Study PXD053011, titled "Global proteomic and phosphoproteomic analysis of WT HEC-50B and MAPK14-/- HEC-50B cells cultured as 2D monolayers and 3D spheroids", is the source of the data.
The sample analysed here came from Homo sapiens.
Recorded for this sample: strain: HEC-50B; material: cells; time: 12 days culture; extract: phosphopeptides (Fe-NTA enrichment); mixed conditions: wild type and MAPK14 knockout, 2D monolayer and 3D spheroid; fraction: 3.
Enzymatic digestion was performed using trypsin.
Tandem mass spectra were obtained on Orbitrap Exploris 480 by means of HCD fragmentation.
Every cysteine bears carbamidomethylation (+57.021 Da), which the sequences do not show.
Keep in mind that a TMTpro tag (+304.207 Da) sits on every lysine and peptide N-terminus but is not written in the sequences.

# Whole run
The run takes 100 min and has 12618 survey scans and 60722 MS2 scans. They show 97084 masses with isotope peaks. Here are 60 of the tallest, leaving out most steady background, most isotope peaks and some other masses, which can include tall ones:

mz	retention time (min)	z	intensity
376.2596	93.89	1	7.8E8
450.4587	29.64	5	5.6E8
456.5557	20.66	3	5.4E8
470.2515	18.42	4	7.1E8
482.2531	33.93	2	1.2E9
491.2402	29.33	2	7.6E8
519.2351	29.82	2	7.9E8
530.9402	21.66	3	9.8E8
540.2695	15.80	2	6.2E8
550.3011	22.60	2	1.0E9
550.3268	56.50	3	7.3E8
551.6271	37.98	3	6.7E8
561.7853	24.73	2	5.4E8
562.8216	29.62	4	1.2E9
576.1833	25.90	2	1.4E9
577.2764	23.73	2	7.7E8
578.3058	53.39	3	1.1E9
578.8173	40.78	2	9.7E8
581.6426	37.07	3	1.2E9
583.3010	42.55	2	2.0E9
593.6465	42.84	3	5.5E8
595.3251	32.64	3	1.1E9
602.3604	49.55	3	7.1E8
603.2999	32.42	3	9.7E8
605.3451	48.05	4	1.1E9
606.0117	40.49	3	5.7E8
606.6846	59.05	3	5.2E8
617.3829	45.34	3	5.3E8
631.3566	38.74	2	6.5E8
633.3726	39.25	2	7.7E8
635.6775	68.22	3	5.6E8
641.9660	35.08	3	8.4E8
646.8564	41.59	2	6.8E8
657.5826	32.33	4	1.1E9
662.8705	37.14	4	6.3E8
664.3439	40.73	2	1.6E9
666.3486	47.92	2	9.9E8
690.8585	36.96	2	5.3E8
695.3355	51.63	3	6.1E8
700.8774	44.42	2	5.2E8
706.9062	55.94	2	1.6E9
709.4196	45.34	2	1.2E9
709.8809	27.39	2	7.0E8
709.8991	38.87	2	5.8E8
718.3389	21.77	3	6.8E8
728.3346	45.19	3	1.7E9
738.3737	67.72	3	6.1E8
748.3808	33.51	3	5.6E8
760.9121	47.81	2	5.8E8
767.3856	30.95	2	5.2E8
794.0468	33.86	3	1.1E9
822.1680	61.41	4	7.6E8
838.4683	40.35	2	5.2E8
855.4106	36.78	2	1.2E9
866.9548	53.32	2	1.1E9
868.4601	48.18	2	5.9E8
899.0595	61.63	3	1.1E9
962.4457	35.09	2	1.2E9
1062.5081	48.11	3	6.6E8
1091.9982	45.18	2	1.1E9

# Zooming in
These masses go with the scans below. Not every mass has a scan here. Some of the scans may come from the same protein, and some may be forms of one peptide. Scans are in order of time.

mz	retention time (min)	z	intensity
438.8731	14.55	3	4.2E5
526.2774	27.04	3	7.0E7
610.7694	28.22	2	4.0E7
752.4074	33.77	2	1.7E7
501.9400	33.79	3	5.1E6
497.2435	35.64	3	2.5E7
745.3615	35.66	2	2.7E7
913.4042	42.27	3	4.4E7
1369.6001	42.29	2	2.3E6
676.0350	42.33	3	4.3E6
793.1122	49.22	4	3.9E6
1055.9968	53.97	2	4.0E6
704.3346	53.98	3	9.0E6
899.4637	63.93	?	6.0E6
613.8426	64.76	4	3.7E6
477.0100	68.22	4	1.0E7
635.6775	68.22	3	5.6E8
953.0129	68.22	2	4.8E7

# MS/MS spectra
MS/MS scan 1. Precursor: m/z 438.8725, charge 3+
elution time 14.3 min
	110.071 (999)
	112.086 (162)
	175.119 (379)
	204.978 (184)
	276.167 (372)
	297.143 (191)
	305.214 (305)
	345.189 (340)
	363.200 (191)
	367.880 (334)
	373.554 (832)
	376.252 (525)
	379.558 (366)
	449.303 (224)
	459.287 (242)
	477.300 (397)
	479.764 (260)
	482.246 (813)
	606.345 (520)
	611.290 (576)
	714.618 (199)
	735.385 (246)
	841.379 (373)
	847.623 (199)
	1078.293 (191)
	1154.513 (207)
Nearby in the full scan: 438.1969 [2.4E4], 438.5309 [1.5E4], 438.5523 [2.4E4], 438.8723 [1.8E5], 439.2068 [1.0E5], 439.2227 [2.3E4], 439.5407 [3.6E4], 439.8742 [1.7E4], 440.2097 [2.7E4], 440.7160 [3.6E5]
Peptide call: ATEEHS[Phospho]TR (0.98)
Peak labels: imm(H) (110.071); imm(R-17) (112.086); y1 (175.119); y2 (276.167); tag ion (305.214); y3-98 (345.189); b1 (376.252); a2 (449.303); b2-18 (459.287); b2 (477.300); y4-98 (482.246); b3 (606.345); y5-98 (611.290); b4 (735.385); y7-98 (841.379)

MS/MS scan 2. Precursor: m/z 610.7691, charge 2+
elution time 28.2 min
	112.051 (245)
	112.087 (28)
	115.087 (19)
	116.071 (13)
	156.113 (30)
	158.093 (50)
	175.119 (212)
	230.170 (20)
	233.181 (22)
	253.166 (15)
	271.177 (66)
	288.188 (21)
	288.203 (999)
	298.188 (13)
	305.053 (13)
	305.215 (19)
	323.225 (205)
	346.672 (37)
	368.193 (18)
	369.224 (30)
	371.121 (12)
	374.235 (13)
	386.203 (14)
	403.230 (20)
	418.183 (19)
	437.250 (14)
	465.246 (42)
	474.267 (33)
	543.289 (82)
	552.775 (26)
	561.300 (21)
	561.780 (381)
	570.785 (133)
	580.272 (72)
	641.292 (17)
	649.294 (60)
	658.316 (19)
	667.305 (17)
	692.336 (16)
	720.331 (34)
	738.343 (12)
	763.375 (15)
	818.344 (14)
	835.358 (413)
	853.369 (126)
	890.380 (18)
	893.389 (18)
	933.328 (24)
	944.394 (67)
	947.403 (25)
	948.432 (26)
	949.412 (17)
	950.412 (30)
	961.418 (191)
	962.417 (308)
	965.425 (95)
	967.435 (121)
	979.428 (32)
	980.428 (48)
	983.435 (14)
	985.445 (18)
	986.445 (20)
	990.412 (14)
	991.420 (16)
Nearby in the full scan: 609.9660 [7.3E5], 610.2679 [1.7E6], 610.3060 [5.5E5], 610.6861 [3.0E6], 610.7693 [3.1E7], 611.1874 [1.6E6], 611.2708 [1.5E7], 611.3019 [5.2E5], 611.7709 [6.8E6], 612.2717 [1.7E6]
Peptide call: CDS[Phospho]ADLR (0.99)
Peak labels: imm(R-17) (112.087); y1-17 (158.093); y1 (175.119); y2-17 (271.177); y2 (288.203); tag ion (305.215); y3-17 (386.203); y3 (403.230); a1 (437.250); b1 (465.246); y4 (474.267); y5-98 (543.289); precursor-98(2+) (561.780); b2 (580.272); b3-98 (649.294); y6-98 (658.316); b4-98 (720.331); b5-98 (835.358); b5 (933.328)

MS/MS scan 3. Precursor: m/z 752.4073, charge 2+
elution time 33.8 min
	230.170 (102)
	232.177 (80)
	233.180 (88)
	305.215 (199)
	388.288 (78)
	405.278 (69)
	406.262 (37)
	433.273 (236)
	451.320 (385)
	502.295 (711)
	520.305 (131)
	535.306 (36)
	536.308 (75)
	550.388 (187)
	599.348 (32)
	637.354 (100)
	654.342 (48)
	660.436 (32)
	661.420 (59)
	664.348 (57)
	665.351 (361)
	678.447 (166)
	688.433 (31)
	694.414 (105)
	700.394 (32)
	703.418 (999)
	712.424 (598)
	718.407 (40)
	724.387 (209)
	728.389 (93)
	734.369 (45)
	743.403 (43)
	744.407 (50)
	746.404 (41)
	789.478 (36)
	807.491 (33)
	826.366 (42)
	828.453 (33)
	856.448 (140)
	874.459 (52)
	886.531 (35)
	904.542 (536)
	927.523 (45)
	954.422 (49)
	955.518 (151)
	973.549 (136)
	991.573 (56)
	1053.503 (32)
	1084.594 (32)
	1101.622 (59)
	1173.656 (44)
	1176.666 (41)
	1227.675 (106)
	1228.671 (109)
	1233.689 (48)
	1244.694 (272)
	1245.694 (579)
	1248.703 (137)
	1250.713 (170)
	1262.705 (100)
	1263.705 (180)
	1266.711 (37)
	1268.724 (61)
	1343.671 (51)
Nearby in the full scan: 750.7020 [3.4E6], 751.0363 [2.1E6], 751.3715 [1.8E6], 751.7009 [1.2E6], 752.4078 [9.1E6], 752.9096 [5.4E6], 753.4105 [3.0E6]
Peptide call: QS[Phospho]PEQVK (0.99)
Peak labels: tag ion (305.215); a1 (405.278); b1 (433.273); y1 (451.320); b2-98 (502.295); y2 (550.388); b3-98 (599.348); y3-18 (660.436); y3-17 (661.420); y3 (678.447); precursor-98(2+) (703.418); b4-98 (728.389); precursor-18(2+) (743.403); y4-18 (789.478); y4 (807.491); b4 (826.366); b5-98 (856.448); y5-18 (886.531); y5 (904.542); b5 (954.422); b6-98 (955.518); b6 (1053.503)

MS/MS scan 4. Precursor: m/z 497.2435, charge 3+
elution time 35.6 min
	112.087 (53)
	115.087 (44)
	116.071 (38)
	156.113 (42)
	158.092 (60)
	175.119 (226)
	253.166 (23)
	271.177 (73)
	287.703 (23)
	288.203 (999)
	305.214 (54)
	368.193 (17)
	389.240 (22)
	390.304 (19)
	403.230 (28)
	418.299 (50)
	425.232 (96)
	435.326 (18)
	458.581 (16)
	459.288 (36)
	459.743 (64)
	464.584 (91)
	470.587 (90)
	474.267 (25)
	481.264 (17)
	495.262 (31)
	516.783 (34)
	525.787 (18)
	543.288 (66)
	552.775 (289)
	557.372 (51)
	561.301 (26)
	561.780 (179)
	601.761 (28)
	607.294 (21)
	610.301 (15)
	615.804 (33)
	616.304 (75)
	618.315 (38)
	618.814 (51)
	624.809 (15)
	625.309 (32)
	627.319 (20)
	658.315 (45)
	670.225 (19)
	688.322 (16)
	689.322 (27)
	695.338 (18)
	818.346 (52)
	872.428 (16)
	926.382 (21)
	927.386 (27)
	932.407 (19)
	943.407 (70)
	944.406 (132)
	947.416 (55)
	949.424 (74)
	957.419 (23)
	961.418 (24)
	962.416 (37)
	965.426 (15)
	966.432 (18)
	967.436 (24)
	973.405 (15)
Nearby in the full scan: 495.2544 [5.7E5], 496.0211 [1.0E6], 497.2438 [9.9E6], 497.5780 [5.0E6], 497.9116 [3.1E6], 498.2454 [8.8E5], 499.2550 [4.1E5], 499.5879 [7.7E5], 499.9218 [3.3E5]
Against scan 2, the neutral mass is about 269.19 Da heavier. Recurring here: scan 2's y1, y2, y3 and y4.
Peptide call: LRCDS[Phospho]ADLR (0.99)
Peak labels: imm(R-17) (112.087); y1-17 (158.092); y1 (175.119); y2-17 (271.177); b2(2+) (287.703); y2 (288.203); tag ion (305.214); a1 (390.304); y3 (403.230); b1 (418.299); b4(2+) (425.232); b5-98(2+) (459.743); precursor-98(3+) (464.584); y4 (474.267); b6-98(2+) (495.262); y5-98 (543.288); b7-98(2+) (552.775); b2-17 (557.372); b7(2+) (601.761); y7-98 (818.346)

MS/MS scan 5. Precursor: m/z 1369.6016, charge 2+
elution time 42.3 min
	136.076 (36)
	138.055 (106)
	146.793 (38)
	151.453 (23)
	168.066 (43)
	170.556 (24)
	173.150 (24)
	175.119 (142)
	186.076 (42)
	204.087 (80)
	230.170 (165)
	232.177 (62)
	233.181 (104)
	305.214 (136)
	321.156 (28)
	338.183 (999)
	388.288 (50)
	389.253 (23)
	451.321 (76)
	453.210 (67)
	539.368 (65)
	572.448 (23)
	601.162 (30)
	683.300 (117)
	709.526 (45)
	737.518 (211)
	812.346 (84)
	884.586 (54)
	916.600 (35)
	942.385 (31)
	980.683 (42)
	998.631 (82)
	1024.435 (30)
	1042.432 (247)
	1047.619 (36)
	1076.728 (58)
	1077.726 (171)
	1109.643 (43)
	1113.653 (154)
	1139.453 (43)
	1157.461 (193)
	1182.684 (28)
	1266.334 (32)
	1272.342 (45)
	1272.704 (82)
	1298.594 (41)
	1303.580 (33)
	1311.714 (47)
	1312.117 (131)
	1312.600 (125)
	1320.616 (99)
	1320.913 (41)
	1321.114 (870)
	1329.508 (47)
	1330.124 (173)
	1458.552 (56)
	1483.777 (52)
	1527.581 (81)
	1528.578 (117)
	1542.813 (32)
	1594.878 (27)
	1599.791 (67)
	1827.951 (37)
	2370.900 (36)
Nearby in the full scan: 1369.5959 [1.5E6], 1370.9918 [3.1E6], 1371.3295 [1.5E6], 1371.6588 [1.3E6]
Peptide call: KFNDS[Phospho]EGDDTEETEDYR (0.99)
Peak labels: imm(Y) (136.076); y1 (175.119); tag ion (305.214); y2-17 (321.156); y2 (338.183); y3 (453.210); y5 (683.300); a1 (709.526); b1 (737.518); y6 (812.346); b2 (884.586); b3 (998.631); y8 (1042.432); b4 (1113.653); y9-18 (1139.453); y9 (1157.461); b5-98 (1182.684); b6-98 (1311.714); precursor-98(2+) (1320.616); y11 (1329.508); y12 (1458.552); b8-98 (1483.777); y13-98 (1527.581); y13-98 13C (1528.578)

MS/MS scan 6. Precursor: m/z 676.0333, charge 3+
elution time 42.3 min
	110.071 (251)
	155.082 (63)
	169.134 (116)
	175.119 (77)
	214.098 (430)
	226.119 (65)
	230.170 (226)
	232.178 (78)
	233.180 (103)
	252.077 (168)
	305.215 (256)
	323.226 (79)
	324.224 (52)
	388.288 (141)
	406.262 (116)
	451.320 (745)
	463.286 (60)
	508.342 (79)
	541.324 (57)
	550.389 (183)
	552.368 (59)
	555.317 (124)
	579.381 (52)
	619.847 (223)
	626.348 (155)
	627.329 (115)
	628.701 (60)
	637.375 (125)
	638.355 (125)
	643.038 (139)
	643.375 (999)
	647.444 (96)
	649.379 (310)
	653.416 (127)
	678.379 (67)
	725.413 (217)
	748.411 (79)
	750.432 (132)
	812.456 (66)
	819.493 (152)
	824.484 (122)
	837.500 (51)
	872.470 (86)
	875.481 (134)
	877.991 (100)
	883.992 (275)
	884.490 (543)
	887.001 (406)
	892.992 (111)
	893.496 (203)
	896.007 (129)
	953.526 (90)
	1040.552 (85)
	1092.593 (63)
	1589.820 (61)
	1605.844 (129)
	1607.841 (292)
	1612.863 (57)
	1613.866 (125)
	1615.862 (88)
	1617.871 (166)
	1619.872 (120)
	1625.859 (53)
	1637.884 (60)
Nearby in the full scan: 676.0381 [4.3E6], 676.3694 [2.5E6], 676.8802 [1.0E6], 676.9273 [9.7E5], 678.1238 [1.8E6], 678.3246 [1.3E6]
Peptide call: TGYVVERPS[Phospho]TTK (0.99)
Peak labels: tag ion (305.215); b1 (406.262); y1 (451.320); b2 (463.286); y2 (552.368); b7(2+) (555.317); b3 (626.348); b9-98(2+) (638.355); precursor-98(3+) (643.375); y3 (653.416); b4 (725.413); y5-98 (819.493); b5 (824.484); b6 (953.526); b7-17 (1092.593)

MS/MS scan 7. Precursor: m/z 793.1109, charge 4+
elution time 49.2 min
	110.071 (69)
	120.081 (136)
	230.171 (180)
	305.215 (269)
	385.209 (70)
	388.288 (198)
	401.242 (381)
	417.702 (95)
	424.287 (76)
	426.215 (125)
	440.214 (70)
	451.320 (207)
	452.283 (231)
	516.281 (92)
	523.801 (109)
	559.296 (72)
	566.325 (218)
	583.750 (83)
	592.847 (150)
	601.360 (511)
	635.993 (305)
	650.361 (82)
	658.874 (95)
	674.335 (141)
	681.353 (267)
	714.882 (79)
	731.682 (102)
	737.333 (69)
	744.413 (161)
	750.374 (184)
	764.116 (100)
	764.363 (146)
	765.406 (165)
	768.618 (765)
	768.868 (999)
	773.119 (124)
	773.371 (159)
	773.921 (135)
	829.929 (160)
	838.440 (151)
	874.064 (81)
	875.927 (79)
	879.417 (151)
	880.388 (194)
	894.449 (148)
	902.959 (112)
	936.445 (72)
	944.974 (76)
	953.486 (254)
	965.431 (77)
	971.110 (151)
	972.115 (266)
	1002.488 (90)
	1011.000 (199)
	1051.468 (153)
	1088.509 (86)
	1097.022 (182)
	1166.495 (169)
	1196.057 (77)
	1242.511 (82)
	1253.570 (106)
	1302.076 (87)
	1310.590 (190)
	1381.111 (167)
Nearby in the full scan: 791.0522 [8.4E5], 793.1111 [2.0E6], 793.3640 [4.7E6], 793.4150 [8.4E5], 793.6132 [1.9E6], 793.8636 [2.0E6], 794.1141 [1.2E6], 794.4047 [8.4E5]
Peptide call: FNDS[Phospho]EGDDTEETEDYRQFRK (0.99)
Peak labels: imm(F) (120.081); tag ion (305.215); y6(3+) (401.242); a1 (424.287); y1 (451.320); b1 (452.283); y9(3+) (516.281); y10(3+) (559.296); b2 (566.325); y6-17(2+) (592.847); y6(2+) (601.360); y12(3+) (635.993); y7-17(2+) (650.361); y7(2+) (658.874); y13(3+) (674.335); b3 (681.353); y8-17(2+) (714.882); y15(3+) (731.682); b4-98 (750.374); y9-17(2+) (765.406); precursor-98(4+) (768.618); precursor-98(4+) 13C (768.868); y9(2+) (773.921); y10-17(2+) (829.929); y10(2+) (838.440); b5-98 (879.417); y11-17(2+) (894.449); y11(2+) (902.959); b6-98 (936.445); y12-17(2+) (944.974); y12(2+) (953.486); y13-17(2+) (1002.488); y13(2+) (1011.000); b7-98 (1051.468); y15-17(2+) (1088.509); y15(2+) (1097.022); b8-98 (1166.495); y17-98(2+) (1196.057); y18-98(2+) (1253.570); y19-98(2+) (1310.590)

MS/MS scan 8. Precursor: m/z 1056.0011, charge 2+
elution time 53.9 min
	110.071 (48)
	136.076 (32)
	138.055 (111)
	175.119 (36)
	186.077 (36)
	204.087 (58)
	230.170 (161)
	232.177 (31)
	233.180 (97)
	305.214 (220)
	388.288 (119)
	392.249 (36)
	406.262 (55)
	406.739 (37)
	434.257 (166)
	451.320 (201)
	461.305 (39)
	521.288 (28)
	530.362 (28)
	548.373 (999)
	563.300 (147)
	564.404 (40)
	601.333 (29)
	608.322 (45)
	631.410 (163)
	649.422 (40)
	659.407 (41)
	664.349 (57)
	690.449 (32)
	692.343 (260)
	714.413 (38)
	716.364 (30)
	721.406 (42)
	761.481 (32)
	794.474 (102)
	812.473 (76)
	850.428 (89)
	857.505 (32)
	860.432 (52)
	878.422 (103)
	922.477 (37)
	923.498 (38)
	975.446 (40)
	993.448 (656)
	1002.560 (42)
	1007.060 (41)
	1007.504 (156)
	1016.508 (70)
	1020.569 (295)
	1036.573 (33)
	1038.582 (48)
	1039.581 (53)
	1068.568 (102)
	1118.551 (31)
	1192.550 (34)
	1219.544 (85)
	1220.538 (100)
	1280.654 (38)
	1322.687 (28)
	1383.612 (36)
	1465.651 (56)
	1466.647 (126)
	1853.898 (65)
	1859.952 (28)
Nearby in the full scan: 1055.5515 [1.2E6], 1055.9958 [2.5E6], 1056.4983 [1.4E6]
Peptide call: EEEWDPEYT[Phospho]PK (0.99)
Peak labels: imm(Y) (136.076); tag ion (305.214); a1 (406.262); b1 (434.257); y1 (451.320); y2-18 (530.362); y2 (548.373); b2 (563.300); y3-98 (631.410); a3 (664.349); b3 (692.343); y4-98 (794.474); a4 (850.428); b4 (878.422); b5-18 (975.446); b5 (993.448); y6-98 (1020.569); y6 (1118.551); b7 (1219.544); b7 13C (1220.538); b9-98 (1465.651)

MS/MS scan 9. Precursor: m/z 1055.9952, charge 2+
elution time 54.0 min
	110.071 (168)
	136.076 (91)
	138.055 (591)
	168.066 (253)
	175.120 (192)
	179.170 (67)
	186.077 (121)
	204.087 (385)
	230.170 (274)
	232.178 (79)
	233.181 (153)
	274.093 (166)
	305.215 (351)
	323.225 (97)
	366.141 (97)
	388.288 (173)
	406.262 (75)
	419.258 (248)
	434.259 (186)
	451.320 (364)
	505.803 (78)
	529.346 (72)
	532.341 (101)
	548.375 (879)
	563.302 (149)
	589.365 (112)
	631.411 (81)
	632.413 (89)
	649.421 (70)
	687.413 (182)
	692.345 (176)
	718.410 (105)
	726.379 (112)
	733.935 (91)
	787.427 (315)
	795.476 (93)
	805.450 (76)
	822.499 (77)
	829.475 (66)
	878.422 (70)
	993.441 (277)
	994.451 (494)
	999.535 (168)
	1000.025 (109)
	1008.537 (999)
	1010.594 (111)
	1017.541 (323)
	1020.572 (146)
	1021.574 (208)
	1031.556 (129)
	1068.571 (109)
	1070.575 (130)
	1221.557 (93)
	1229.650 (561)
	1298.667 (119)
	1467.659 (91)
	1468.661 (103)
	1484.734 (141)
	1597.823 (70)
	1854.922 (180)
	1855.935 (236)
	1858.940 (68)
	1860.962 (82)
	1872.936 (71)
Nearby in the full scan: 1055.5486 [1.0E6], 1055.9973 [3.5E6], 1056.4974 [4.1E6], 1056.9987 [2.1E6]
The same precursor as scan 8 and at about the same time. Shared peaks include scan 8's b1, b2, b3, b4, y1 and y2.
Peptide call: EEEWDPEYT[Phospho]PK (0.98)
Peak labels: imm(Y) (136.076); tag ion (305.215); a1 (406.262); b1 (434.259); y1 (451.320); y2 (548.375); b2 (563.302); y3-98 (631.411); b3 (692.345); b4 (878.422); y6-98 (1020.572)

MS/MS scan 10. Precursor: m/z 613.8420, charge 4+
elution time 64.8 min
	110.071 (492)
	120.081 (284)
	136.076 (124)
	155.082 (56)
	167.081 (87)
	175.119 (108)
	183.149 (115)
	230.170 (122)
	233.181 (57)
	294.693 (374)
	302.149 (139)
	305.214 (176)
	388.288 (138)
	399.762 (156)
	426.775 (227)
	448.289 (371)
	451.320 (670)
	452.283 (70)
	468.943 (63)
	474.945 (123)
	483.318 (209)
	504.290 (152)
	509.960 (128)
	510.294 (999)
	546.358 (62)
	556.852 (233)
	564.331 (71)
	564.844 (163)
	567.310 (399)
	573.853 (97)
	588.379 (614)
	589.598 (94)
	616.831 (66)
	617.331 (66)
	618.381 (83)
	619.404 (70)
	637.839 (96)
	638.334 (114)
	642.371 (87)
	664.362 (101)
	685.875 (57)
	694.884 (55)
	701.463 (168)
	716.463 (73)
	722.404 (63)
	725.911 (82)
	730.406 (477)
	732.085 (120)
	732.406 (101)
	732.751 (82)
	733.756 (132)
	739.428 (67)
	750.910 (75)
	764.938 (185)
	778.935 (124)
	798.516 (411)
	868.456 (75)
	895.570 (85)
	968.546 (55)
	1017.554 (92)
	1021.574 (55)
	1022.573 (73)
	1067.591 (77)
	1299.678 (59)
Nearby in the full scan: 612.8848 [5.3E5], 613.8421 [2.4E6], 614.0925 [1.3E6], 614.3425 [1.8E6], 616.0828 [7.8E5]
Peptide call: KDLFDYS[Phospho]PPLHK (0.99)
Peak labels: imm(H) (110.071); imm(F) (120.081); imm(Y) (136.076); y2(2+) (294.693); tag ion (305.214); y4(2+) (399.762); b2(2+) (426.775); y5(2+) (448.289); y1 (451.320); b3(2+) (483.318); b4(2+) (556.852); y7-98(2+) (564.331); y2 (588.379); y3 (701.463); b7-98(2+) (730.406); b8-98(2+) (778.935); y4 (798.516); y5 (895.570)

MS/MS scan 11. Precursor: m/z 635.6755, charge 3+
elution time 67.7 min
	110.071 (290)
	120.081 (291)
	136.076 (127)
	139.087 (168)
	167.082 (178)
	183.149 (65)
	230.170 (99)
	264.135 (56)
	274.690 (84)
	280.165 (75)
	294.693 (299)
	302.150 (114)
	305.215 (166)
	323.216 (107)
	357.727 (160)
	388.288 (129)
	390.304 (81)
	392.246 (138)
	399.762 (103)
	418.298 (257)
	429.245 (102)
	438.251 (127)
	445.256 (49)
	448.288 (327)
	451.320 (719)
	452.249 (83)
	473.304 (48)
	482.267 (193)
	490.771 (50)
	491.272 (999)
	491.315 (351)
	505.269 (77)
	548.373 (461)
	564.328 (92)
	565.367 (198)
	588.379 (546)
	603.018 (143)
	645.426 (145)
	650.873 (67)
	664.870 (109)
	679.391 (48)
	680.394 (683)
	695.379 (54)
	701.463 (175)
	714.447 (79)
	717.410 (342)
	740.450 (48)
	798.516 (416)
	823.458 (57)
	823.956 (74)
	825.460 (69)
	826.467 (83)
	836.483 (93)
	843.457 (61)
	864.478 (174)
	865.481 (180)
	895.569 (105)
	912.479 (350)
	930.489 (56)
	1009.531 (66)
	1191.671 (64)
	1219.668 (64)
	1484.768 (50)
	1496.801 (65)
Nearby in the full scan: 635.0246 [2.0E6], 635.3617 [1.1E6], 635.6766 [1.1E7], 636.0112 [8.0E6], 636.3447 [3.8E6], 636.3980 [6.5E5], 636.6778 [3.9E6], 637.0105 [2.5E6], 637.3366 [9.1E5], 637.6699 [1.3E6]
Compared with scan 10, the neutral mass is about 547.33 Da lighter. Recurring here: scan 10's y1, y2, y2(2+), y3, y4, y4(2+), y5 and y5(2+).
Peptide call: LFDYS[Phospho]PPLHK (0.99)
Peak labels: imm(H) (110.071); imm(F) (120.081); imm(Y) (136.076); y2(2+) (294.693); tag ion (305.215); a1 (390.304); y4(2+) (399.762); b1 (418.298); PPLH internal (445.256); y5(2+) (448.288); y1 (451.320); y7-98(2+) (564.328); b2 (565.367); y2 (588.379); precursor-98(3+) (603.018); b3 (680.394); y9-98(2+) (695.379); y3 (701.463); y4 (798.516); b4 (843.457); y5 (895.569); b5-98 (912.479); b6-98 (1009.531); b8-98 (1219.668)

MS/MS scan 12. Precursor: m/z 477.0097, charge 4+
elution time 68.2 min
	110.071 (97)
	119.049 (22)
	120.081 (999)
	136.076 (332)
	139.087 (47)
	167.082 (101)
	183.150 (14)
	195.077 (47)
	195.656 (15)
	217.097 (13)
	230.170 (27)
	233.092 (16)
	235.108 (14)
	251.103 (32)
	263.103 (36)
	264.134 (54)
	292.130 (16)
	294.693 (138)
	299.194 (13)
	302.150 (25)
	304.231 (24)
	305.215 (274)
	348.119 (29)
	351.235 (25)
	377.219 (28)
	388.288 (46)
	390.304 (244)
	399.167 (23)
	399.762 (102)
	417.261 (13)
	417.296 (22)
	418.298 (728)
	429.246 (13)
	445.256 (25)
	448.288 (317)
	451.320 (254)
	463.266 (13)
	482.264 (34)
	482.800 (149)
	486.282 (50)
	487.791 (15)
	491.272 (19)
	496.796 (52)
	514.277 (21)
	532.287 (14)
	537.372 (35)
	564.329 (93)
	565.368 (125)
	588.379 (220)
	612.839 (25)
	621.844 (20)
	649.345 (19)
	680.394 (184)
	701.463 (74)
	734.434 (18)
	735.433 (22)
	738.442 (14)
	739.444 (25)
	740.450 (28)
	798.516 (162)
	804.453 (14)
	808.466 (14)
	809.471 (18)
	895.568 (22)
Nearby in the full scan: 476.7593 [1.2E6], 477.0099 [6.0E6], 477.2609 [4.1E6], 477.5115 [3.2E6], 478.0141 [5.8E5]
Same neutral mass as scan 11, in a different charge state. Shared peaks include scan 11's y1, y2, y2(2+), y3, y4, y4(2+), y5 and y5(2+).
Peptide call: LFDYS[Phospho]PPLHK (0.99)
Peak labels: imm(H) (110.071); imm(F) (120.081); imm(Y) (136.076); FD-28 internal (235.108); FD internal (263.103); y2(2+) (294.693); y5(3+) (299.194); tag ion (305.215); y3(2+) (351.235); a1 (390.304); y4(2+) (399.762); b1 (418.298); PPLH internal (445.256); y5(2+) (448.288); y1 (451.320); y6-98(2+) (482.800); a2 (537.372); y7-98(2+) (564.329); b2 (565.368); y2 (588.379); y8-98(2+) (621.844); b3 (680.394); y3 (701.463); y4 (798.516); y5 (895.568)

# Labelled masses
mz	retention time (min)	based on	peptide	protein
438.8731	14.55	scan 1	ATEEHS[Phospho]TR	BCLAF1
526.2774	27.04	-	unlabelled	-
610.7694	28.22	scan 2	CDS[Phospho]ADLR	BCLAF1
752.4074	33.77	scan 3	QS[Phospho]PEQVK	BCLAF1
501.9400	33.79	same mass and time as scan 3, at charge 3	QS[Phospho]PEQVK	BCLAF1
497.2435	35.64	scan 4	LRCDS[Phospho]ADLR	BCLAF1
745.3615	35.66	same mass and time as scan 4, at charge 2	LRCDS[Phospho]ADLR	BCLAF1
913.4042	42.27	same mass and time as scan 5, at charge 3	KFNDS[Phospho]EGDDTEETEDYR	BCLAF1
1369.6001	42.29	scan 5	KFNDS[Phospho]EGDDTEETEDYR	BCLAF1
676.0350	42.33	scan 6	TGYVVERPS[Phospho]TTK	BCLAF1
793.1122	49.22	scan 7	FNDS[Phospho]EGDDTEETEDYRQFRK	BCLAF1
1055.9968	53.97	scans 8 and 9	EEEWDPEYT[Phospho]PK	BCLAF1 (or a close relative)
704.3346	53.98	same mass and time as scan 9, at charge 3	EEEWDPEYT[Phospho]PK	BCLAF1 (or a close relative)
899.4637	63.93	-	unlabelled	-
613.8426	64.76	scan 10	KDLFDYS[Phospho]PPLHK	BCLAF1
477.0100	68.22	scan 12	LFDYS[Phospho]PPLHK	BCLAF1
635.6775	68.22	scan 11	LFDYS[Phospho]PPLHK	BCLAF1
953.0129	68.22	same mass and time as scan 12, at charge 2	LFDYS[Phospho]PPLHK	BCLAF1

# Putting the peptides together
- Scans 1, 2, 3, 4, 5, 6, 7, 8, 9, 10, 11 and 12: 10 peptides of Bcl-2-associated transcription factor 1 (BCLAF1, Q9NYF8). These scans cover residues 393-413, 464-475, 495-501, 506-517, 638-645, 686-694 and 832-842 of its 920 residues. 1 of the peptides could also come from a close relative.